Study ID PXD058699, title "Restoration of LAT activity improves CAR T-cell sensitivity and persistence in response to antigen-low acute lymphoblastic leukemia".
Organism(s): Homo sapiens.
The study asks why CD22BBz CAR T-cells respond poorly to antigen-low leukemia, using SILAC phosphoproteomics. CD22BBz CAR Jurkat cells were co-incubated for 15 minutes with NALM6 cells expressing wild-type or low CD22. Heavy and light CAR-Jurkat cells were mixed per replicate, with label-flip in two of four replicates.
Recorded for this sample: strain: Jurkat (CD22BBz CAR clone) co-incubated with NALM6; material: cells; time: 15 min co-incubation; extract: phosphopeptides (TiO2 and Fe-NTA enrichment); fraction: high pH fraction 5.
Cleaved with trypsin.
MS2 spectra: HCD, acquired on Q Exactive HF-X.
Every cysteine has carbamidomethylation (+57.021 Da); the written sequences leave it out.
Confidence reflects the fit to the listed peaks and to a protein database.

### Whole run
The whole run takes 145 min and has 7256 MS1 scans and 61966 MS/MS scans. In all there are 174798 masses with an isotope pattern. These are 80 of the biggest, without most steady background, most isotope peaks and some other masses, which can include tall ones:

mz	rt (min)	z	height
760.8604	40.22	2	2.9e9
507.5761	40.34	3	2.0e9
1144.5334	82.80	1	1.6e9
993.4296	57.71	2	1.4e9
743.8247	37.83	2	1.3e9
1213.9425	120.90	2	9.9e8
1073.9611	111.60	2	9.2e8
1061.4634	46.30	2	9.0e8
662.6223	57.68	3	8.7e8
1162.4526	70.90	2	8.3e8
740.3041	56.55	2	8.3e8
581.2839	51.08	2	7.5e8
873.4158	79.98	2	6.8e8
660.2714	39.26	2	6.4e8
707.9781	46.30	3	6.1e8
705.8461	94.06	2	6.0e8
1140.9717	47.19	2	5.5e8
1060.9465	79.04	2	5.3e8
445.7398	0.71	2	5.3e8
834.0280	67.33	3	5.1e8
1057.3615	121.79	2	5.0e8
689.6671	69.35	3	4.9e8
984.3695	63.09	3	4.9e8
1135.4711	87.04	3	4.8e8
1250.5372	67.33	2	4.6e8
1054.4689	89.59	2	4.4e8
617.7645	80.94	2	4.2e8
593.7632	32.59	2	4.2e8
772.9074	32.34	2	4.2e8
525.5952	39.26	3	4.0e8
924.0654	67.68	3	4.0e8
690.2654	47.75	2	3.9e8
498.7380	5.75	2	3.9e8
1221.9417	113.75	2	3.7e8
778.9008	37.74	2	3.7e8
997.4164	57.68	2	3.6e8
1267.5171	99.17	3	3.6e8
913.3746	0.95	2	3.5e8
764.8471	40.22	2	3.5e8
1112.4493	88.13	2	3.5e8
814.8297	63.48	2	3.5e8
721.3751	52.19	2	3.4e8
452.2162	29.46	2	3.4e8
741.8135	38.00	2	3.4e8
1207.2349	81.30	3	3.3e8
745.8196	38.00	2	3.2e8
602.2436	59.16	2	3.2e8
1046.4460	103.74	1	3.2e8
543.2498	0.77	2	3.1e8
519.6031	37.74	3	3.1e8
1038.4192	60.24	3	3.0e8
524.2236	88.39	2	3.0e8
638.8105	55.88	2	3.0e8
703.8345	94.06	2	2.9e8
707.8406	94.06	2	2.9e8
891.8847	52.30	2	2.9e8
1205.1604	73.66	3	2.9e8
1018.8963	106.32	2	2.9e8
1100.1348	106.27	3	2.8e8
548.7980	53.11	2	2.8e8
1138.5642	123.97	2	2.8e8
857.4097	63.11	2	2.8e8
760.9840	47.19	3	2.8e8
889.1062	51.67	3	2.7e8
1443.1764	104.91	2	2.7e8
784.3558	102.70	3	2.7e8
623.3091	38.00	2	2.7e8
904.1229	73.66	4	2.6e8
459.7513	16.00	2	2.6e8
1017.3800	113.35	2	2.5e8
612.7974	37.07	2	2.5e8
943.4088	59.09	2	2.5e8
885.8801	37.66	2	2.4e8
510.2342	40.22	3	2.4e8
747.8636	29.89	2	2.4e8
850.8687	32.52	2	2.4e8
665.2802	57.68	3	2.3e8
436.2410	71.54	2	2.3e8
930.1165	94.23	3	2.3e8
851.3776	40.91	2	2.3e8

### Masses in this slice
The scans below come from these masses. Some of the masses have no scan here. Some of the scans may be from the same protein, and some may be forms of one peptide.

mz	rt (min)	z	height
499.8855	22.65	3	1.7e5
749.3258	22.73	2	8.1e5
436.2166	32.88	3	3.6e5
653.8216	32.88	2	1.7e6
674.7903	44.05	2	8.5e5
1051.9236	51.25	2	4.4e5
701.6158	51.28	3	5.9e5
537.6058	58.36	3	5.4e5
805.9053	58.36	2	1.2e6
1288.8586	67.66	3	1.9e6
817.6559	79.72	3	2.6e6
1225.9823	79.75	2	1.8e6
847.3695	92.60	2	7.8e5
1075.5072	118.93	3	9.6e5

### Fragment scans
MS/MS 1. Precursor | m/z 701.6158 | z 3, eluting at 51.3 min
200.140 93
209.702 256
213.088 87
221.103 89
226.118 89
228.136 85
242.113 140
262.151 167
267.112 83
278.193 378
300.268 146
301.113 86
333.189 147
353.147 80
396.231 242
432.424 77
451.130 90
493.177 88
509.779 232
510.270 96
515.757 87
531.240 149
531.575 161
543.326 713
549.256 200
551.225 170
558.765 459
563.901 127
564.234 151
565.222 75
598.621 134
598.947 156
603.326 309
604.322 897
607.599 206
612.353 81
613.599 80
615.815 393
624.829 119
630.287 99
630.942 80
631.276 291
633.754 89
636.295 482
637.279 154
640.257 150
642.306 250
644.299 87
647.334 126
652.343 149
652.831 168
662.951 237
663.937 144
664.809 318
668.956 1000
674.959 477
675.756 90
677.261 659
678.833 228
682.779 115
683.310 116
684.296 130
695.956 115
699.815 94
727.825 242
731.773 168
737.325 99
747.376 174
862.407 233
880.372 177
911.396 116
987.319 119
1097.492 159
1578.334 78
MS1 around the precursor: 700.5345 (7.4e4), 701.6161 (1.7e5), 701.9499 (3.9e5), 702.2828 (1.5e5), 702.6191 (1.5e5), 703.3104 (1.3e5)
ID: [Acetyl]-AAGGDHGS[Phospho]PDSYRS[Phospho]PLASR (85%)
Protein: Adenylosuccinate lyase (ADSL, P30566)
Fragment assignments: 242.113 b3 | 262.151 y2 | 267.112 b6-H2O^2 | 301.113 AGGD internal | 333.189 y3 | 509.779 y9-H3PO4^2 | 543.326 y5 | 551.225 b6 | 558.765 y9^2 | 612.353 y6-H3PO4 | 615.815 y11-H3PO4^2 | 640.257 y17^3 | 663.937 y18^3 | 664.809 y11^2 | 668.956 prec-H3PO4^3 | 677.261 b8-H3PO4 | 727.825 y13-H3PO4^2 | 731.773 b14-H3PO4^2 | 987.319 b10

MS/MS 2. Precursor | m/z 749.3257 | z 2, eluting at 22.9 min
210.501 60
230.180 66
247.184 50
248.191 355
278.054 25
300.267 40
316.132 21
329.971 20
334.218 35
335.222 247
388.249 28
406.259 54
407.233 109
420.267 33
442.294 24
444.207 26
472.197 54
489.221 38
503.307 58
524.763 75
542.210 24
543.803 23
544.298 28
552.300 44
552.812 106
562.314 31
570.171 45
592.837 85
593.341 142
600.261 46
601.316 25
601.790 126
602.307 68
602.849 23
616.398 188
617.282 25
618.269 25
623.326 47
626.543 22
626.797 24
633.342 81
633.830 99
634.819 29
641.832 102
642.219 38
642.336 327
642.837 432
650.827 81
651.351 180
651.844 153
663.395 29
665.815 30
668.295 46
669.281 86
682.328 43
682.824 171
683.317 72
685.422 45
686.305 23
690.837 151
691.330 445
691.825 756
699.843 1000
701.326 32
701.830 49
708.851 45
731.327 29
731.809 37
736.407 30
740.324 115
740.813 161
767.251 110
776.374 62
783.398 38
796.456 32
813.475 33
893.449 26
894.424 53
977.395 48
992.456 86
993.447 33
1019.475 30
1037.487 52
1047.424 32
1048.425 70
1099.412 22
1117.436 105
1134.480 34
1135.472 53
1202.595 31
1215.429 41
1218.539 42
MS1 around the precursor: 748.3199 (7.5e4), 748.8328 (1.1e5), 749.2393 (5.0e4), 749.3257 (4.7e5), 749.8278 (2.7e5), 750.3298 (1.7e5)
ID: QS[Phospho]PGHQS[Phospho]PLASPK[Label:2H(4)] (99%)
Protein: Zinc finger protein 687 (ZNF687, Q8N1G0)
Fragment assignments: 230.180 y2-H2O | 248.191 y2 | 278.054 b2-H2O | 335.222 y3 | 388.249 y4-H2O | 406.259 y4 | 489.221 b5-H3PO4 | 524.763 y9^2 | 552.812 y11-H3PO4^2 | 570.171 b5-NH3 | 601.790 y11^2 | 616.398 y6 | 617.282 b6-H3PO4 | 685.422 y7-H3PO4 | 740.324 prec-H2O^2 | 740.813 prec-NH3^2 | 783.398 y7 | 813.475 y8-H3PO4 | 893.449 y8-H2O | 894.424 y8-NH3 | 1202.595 y11

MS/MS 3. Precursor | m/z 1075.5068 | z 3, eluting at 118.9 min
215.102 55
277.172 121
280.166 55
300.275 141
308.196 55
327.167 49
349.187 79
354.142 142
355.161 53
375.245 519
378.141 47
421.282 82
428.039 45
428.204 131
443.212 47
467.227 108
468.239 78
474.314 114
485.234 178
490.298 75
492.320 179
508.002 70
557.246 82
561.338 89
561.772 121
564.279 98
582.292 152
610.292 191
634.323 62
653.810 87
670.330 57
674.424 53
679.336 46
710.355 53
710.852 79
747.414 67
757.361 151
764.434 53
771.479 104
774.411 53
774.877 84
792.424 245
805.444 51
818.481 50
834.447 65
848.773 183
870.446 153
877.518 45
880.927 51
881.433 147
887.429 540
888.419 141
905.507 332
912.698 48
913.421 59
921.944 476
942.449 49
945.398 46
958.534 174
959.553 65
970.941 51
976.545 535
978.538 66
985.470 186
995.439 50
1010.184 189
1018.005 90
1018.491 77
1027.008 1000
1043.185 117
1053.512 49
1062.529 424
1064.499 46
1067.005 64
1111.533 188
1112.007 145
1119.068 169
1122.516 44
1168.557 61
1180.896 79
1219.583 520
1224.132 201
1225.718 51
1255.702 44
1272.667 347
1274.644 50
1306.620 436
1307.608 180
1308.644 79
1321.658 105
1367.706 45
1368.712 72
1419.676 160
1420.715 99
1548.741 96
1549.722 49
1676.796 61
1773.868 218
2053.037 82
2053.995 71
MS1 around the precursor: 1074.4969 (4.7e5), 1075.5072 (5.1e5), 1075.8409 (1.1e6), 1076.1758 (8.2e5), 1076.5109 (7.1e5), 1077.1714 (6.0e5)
ID: ASGSLS[Phospho]PPILAPLS[Phospho]PGAEISPHDLSLESCR[Label:13C(6)] (55%); alternatively ASGS[Phospho]LSPPILAPLS[Phospho]PGAEISPHDLSLESCR[Label:13C(6)] (30%); alternatively AS[Phospho]GSLSPPILAPLS[Phospho]PGAEISPHDLSLESCR[Label:13C(6)] (10%)
Protein: SH2B adapter protein 1 (SH2B1, Q9NRF2)
Fragment assignments for the leading candidate: 308.196 PPI internal | 355.161 PGAE internal | 378.141 LS[Phospho]P internal | 421.282 PPIL internal | 428.204 y3 | 485.234 b6-H3PO4 | 492.320 PPILA internal | 557.246 y4 | 561.772 y9^2 | 582.292 b7-H3PO4 | 610.292 y10^2 | 653.810 y11^2 | 670.330 y5 | 679.336 b8-H3PO4 | 710.355 y12^2 | 710.852 y12^2 isotope | 757.361 y6 | 774.877 y13^2 | 792.424 b9-H3PO4 | 870.446 y7 | 887.429 y16^2 | 905.507 b10-H3PO4 | 921.944 y17-H3PO4^2 | 970.941 y17^2 | 976.545 b11-H3PO4 | 985.470 y8 | 1027.008 y19-H3PO4^2 | 1062.529 y20-H3PO4^2 | 1067.005 y19-H2O^2 | 1111.533 y20^2 | 1119.068 y21-H3PO4^2 | 1122.516 y9 | 1219.583 y10 | 1224.132 y23-H3PO4^2 | 1272.667 y24-H3PO4^2 | 1306.620 y11 | 1321.658 y24^2 | 1419.676 y12 | 1548.741 b15 | 1676.796 b17 | 1773.868 y16 | 2053.037 y19-H3PO4

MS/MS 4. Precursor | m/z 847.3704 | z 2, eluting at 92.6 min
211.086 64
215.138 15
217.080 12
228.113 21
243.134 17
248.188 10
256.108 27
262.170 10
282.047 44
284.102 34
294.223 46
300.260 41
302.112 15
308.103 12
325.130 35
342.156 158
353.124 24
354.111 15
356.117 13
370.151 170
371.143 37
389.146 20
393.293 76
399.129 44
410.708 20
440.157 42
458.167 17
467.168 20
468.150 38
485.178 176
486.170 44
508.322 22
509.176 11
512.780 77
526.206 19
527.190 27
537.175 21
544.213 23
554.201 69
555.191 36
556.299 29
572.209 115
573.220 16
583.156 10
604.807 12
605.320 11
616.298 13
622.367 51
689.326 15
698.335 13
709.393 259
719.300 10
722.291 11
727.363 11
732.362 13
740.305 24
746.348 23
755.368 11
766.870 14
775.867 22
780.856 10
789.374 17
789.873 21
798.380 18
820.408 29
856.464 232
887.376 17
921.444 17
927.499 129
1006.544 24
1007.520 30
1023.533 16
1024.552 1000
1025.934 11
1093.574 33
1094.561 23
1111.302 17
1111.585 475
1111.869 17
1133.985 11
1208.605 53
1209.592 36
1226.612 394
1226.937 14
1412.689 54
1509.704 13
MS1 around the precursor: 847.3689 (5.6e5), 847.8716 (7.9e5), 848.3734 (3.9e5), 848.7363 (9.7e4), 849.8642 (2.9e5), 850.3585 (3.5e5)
ID: NS[Phospho]WDSPAFSNDVIR[Label:13C(6)] (99%)
Protein: IQ motif and SEC7 domain-containing protein 1 (IQSEC1, Q6DN90)
Fragment assignments: 282.047 b2 | 294.223 y2 | 302.112 WD internal | 370.151 b3-H3PO4 | 389.146 WDS internal | 393.293 y3 | 485.178 b4-H3PO4 | 508.322 y4 | 512.780 y9^2 | 556.299 y10^2 | 572.209 b5-H3PO4 | 583.156 b4 | 604.807 y11-H2O^2 | 622.367 y5 | 698.335 y12-NH3^2 | 709.393 y6 | 740.305 b7-H3PO4 | 798.380 prec-H3PO4^2 | 856.464 y7 | 887.376 b8-H3PO4 | 927.499 y8 | 1006.544 y9-H2O | 1007.520 y9-NH3 | 1024.552 y9 | 1093.574 y10-H2O | 1094.561 y10-NH3 | 1111.585 y10 | 1208.605 y11-H2O | 1209.592 y11-NH3 | 1226.612 y11 | 1412.689 y12

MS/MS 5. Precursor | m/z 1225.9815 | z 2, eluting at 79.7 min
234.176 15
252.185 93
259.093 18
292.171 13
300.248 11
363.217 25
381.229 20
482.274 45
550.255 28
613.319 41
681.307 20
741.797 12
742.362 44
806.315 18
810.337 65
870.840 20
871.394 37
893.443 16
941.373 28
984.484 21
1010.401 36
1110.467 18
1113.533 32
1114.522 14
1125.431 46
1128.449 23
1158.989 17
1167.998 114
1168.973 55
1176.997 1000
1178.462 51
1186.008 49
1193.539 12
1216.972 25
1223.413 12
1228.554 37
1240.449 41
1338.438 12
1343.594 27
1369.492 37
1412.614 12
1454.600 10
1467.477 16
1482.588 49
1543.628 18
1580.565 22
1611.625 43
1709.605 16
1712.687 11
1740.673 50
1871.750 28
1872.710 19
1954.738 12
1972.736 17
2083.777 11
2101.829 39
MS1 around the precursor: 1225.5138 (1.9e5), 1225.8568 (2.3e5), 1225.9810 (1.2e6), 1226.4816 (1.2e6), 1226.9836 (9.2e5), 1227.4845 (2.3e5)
ID: R[Label:13C(6)]EEEMEMS[Phospho]DDEIEEMTETK[Label:2H(4)] (99%)
Protein: Ecto-NOX disulfide-thiol exchanger 2 (ENOX2, Q16206)
Fragment assignments: 234.176 y2-H2O | 252.185 y2 | 259.093 EE internal | 292.171 b2 | 363.217 y3-H2O | 381.229 y3 | 482.274 y4 | 550.255 b4 | 613.319 y5 | 681.307 b5 | 741.797 b12-H3PO4^2 | 742.362 y6 | 806.315 b13-H3PO4^2 | 810.337 b6 | 870.840 b14-H3PO4^2 | 871.394 y7 | 941.373 b7 | 984.484 y8 | 1010.401 b8-H3PO4 | 1113.533 y9 | 1125.431 b9-H3PO4 | 1176.997 prec-H3PO4^2 | 1216.972 prec-H2O^2 | 1223.413 b9 | 1228.554 y10 | 1240.449 b10-H3PO4 | 1338.438 b10 | 1343.594 y11 | 1369.492 b11-H3PO4 | 1412.614 y12-H3PO4 | 1467.477 b11 | 1482.588 b12-H3PO4 | 1543.628 y13-H3PO4 | 1580.565 b12 | 1611.625 b13-H3PO4 | 1709.605 b13 | 1740.673 b14-H3PO4 | 1972.736 b16-H3PO4 | 2101.829 b17-H3PO4

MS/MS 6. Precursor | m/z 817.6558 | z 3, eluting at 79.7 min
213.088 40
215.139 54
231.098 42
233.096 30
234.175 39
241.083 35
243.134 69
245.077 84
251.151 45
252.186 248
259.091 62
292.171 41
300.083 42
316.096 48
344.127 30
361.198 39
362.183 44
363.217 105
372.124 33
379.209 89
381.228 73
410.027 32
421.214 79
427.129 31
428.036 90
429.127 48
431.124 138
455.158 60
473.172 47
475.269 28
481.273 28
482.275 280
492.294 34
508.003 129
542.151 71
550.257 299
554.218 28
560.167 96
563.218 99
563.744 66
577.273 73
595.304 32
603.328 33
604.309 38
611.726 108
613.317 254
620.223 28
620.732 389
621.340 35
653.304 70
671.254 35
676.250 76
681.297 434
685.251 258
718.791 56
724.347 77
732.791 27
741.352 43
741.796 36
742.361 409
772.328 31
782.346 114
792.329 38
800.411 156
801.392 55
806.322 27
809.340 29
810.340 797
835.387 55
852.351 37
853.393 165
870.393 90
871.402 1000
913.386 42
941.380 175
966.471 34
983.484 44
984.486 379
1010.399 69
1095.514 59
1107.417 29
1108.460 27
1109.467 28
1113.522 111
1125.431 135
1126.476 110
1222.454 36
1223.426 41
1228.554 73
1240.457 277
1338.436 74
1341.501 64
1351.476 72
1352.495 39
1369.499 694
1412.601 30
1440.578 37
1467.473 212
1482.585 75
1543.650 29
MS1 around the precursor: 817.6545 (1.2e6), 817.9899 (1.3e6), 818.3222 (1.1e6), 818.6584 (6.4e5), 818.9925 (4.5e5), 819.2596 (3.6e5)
The same neutral mass as scan 5, at another charge and at about the same time. Shared peaks include that scan's y3, y4, y5, y6, y7, y8, y9 and y10.
ID: R[Label:13C(6)]EEEMEMS[Phospho]DDEIEEMTETK[Label:2H(4)] (99%)
Protein: Ecto-NOX disulfide-thiol exchanger 2 (ENOX2, Q16206)
Fragment assignments: 213.088 TE-H2O internal | 215.139 EI-CO internal | 231.098 TE internal | 233.096 MT internal | 234.175 y2-H2O | 241.083 EE-H2O internal | 243.134 EI internal | 245.077 DE internal | 252.186 y2 | 259.091 EE internal | 292.171 b2 | 363.217 y3-H2O | 381.228 y3 | 421.214 b3 | 482.275 y4 | 550.257 b4 | 563.218 b9-H3PO4^2 | 595.304 y5-H2O | 613.317 y5 | 620.732 b10-H3PO4^2 | 653.304 a5 | 681.297 b5 | 685.251 b11-H3PO4^2 | 724.347 y6-H2O | 741.796 b12-H3PO4^2 | 742.361 y6 | 772.328 y13-H3PO4^2 | 782.346 a6 | 792.329 b6-H2O | 806.322 b13-H3PO4^2 | 810.340 b6 | 853.393 y7-H2O | 871.402 y7 | 913.386 a7 | 941.380 b7 | 966.471 y8-H2O | 984.486 y8 | 1010.399 b8-H3PO4 | 1095.514 y9-H2O | 1113.522 y9 | 1125.431 b9-H3PO4 | 1228.554 y10 | 1240.457 b10-H3PO4 | 1338.436 b10 | 1369.499 b11-H3PO4 | 1412.601 y12-H3PO4 | 1467.473 b11 | 1482.585 b12-H3PO4 | 1543.650 y13-H3PO4

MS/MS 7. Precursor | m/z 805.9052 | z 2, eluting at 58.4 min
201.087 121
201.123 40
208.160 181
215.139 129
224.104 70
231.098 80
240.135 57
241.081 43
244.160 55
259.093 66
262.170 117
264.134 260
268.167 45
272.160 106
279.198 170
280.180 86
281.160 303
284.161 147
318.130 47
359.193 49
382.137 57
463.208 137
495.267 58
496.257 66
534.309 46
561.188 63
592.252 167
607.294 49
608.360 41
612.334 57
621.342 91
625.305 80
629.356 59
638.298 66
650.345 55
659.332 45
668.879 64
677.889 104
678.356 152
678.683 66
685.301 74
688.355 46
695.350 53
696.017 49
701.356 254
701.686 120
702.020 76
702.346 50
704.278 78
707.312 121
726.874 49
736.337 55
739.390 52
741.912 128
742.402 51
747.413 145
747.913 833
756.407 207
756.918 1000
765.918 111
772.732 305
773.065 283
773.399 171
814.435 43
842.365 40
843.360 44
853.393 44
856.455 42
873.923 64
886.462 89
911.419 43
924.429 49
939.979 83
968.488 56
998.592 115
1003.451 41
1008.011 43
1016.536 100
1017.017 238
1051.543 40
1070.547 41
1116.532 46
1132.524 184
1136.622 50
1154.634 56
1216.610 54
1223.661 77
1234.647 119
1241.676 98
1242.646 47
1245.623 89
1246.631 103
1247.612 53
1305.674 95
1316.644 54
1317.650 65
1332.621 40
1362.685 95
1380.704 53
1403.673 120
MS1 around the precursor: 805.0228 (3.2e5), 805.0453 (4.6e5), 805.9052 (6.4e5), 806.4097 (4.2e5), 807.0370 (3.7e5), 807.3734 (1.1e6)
ID: SALSSS[Phospho]LR[Label:13C(6)]DLSEAGK[Label:2H(4)] (90%); alternatively SALSS[Phospho]SLR[Label:13C(6)]DLSEAGK[Label:2H(4)] (5%)
Protein: IQ motif and SEC7 domain-containing protein 1 (IQSEC1, Q6DN90)
Fragment assignments for the leading candidate: 208.160 y2 | 262.170 y3-NH3 | 272.160 b3 | 279.198 y3 | 359.193 b4 | 495.267 y5 | 534.309 y10-H3PO4^2 | 608.360 y6 | 621.342 y12-H3PO4^2 | 677.889 y13-H3PO4^2 | 726.874 y13^2 | 756.918 prec-H3PO4^2 | 998.592 y9 | 1003.451 b9 | 1116.532 b10 | 1154.634 y11-H3PO4 | 1234.647 b12-H3PO4 | 1241.676 y12-H3PO4 | 1305.674 b13-H3PO4 | 1332.621 b12 | 1362.685 b14-H3PO4 | 1403.673 b13

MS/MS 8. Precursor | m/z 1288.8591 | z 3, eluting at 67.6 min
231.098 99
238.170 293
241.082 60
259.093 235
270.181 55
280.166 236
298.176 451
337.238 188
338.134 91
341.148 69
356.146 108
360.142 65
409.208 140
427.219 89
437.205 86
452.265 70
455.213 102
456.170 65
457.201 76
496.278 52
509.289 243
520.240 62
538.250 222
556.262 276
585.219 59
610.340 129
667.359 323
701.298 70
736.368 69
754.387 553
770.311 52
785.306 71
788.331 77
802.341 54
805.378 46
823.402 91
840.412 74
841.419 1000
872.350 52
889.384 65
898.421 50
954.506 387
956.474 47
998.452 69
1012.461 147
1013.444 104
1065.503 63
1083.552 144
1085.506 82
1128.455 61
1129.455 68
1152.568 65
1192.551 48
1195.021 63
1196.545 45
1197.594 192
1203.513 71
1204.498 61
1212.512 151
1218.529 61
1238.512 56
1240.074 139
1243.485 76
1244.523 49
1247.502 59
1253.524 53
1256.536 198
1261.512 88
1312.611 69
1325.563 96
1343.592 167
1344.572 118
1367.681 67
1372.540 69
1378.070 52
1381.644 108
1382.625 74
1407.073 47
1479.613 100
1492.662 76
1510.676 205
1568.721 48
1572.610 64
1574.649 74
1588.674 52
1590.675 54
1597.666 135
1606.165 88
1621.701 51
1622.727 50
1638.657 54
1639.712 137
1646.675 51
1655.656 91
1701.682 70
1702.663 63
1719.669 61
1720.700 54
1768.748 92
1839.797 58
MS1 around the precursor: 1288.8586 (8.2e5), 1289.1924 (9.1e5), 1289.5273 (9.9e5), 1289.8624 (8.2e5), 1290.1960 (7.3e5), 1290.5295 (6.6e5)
ID: EEPVTPTSGGGPM[Oxidation]SPQDDEAEEES[Phospho]DNELSSGTGDVSK[Label:2H(4)] (99%)
Protein: Rab GTPase-activating protein 1-like (RABGAP1L, Q5R372)
Fragment assignments: 231.098 a2 | 238.170 y2 | 241.082 b2-H2O | 259.093 b2 | 280.166 PVT-H2O internal | 298.176 PVT internal | 337.238 y3 | 338.134 b3-H2O | 341.148 PQD internal | 356.146 b3 | 427.219 a4 | 437.205 b4-H2O | 452.265 y4 | 455.213 b4 | 456.170 PQDD internal | 496.278 PVTPT internal | 509.289 y5 | 538.250 b5-H2O | 556.262 b5 | 585.219 PQDDE internal | 610.340 y6 | 667.359 y7 | 736.368 y8-H2O | 754.387 y8 | 823.402 y9-H2O | 841.419 y9 | 898.421 b9 | 954.506 y10 | 1012.461 b11 | 1083.552 y11 | 1192.551 b13-CH4SO | 1197.594 y12 | 1212.512 y23-H3PO4^2 | 1256.536 b13 | 1261.512 y23^2 | 1312.611 y13 | 1325.563 b14-H2O | 1343.592 b14 | 1378.070 y26-H3PO4^2 | 1381.644 y14-H3PO4 | 1479.613 y14 | 1510.676 y15-H3PO4 | 1590.675 y15-H2O | 1606.165 y32-H3PO4^2 | 1639.712 y16-H3PO4 | 1719.669 y16-H2O | 1720.700 y16-NH3 | 1768.748 y17-H3PO4 | 1839.797 y18-H3PO4

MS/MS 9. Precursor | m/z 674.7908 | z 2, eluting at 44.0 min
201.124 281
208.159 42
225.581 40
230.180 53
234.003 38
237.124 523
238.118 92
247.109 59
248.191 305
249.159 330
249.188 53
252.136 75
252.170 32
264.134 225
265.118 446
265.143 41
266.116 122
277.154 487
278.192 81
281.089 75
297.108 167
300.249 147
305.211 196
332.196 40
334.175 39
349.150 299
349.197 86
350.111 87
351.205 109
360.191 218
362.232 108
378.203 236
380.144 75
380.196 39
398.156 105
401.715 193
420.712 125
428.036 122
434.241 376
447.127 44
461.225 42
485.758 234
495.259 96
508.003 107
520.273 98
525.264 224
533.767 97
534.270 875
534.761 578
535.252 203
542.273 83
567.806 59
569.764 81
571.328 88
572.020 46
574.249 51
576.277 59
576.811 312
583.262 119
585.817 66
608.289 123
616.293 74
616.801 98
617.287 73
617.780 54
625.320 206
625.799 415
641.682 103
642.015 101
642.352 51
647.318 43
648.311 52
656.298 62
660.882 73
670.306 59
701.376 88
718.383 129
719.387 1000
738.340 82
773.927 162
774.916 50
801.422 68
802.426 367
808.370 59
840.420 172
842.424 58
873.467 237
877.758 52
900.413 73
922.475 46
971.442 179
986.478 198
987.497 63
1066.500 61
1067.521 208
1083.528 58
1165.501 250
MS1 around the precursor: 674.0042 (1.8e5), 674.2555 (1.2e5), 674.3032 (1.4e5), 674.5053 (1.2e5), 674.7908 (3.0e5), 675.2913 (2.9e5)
ID: LS[Phospho]PAT[Phospho]PTSEGPK[Label:2H(4)] (99%)
Protein: Zinc finger protein 687 (ZNF687, Q8N1G0)
Fragment assignments: 230.180 y2-H2O | 248.191 y2 | 281.089 b2 | 305.211 y3 | 350.111 PAT[Phospho] internal | 351.205 b4-H3PO4 | 360.191 y7^2 | 401.715 y8-H3PO4^2 | 485.758 y10-H3PO4^2 | 625.799 prec-H3PO4^2 | 701.376 y7-H2O | 719.387 y7 | 802.426 y8-H3PO4 | 873.467 y9-H3PO4 | 900.413 y8 | 971.442 y9

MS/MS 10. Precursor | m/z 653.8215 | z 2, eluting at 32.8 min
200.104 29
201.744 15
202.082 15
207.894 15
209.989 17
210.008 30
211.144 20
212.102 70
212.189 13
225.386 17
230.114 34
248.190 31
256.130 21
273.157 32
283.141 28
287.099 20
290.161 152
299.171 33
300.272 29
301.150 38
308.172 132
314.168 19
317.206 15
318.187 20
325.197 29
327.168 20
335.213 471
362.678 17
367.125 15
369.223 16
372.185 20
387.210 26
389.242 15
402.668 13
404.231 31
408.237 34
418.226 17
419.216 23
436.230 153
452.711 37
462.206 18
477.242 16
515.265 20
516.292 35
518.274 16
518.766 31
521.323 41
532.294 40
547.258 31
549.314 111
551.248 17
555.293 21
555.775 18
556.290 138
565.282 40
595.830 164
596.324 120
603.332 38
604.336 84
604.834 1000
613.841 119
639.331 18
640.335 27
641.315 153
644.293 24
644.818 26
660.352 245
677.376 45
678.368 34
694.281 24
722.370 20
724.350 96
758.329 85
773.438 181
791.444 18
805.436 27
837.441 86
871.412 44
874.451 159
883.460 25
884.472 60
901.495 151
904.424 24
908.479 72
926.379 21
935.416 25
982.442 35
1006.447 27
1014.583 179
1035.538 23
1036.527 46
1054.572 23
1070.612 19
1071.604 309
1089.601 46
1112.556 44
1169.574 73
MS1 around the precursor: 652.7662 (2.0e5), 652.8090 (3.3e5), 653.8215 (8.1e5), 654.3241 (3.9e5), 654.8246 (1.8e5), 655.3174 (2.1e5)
ID: HGLQLGAQS[Phospho]PGR[Label:13C(6)] (99%)
Protein: Zinc finger protein 687 (ZNF687, Q8N1G0)
Fragment assignments: 200.104 AQ internal | 290.161 b3-H2O | 299.171 GLQ internal | 308.172 b3 | 317.206 y3-H2O | 318.187 y3-NH3 | 335.213 y3 | 404.231 y4-H3PO4 | 408.237 a4 | 436.230 b4 | 549.314 b5 | 603.332 y6-H3PO4 | 604.834 prec-H3PO4^2 | 644.818 prec-H2O^2 | 660.352 b7-NH3 | 677.376 b7 | 758.329 y7 | 773.438 y8-H3PO4 | 805.436 b8 | 871.412 y8 | 874.451 b9-H3PO4 | 901.495 y9-H3PO4 | 982.442 y9-NH3 | 1014.583 y10-H3PO4 | 1071.604 y11-H3PO4 | 1112.556 y10 | 1169.574 y11

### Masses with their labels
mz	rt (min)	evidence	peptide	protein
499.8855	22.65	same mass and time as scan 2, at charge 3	QS[Phospho]PGHQS[Phospho]PLASPK[Label:2H(4)]	ZNF687
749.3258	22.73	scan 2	QS[Phospho]PGHQS[Phospho]PLASPK[Label:2H(4)]	ZNF687
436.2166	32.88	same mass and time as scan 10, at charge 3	HGLQLGAQS[Phospho]PGR[Label:13C(6)]	ZNF687
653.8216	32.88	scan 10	HGLQLGAQS[Phospho]PGR[Label:13C(6)]	ZNF687
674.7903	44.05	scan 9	LS[Phospho]PAT[Phospho]PTSEGPK[Label:2H(4)]	ZNF687
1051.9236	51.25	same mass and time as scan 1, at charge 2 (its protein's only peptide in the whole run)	[Acetyl]-AAGGDHGS[Phospho]PDSYRS[Phospho]PLASR	ADSL (rests on one peptide)
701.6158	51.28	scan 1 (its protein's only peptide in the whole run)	[Acetyl]-AAGGDHGS[Phospho]PDSYRS[Phospho]PLASR	ADSL (rests on one peptide)
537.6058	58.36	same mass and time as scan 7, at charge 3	SALSSS[Phospho]LR[Label:13C(6)]DLSEAGK[Label:2H(4)] (site uncertain)	IQSEC1
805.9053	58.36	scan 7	SALSSS[Phospho]LR[Label:13C(6)]DLSEAGK[Label:2H(4)] (site uncertain)	IQSEC1
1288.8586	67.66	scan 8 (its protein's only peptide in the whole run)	EEPVTPTSGGGPM[Oxidation]SPQDDEAEEES[Phospho]DNELSSGTGDVSK[Label:2H(4)]	RABGAP1L (rests on one peptide)
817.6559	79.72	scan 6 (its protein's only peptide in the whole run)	R[Label:13C(6)]EEEMEMS[Phospho]DDEIEEMTETK[Label:2H(4)]	ENOX2 (rests on one peptide)
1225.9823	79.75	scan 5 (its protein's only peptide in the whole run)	R[Label:13C(6)]EEEMEMS[Phospho]DDEIEEMTETK[Label:2H(4)]	ENOX2 (rests on one peptide)
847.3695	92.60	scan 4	NS[Phospho]WDSPAFSNDVIR[Label:13C(6)]	IQSEC1
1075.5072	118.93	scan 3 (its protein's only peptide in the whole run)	ASGSLS[Phospho]PPILAPLS[Phospho]PGAEISPHDLSLESCR[Label:13C(6)] (site uncertain)	SH2B1 (rests on one peptide)

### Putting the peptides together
- Scans 2, 9 and 10: 3 peptides of Zinc finger protein 687 (ZNF687, Q8N1G0). These scans cover residues 265-277, 373-384 and 1049-1060 of its 1237 residues.
- Scans 4 and 7: 2 peptides of IQ motif and SEC7 domain-containing protein 1 (IQSEC1, Q6DN90). These scans cover residues 511-524 and 920-934 of its 963 residues.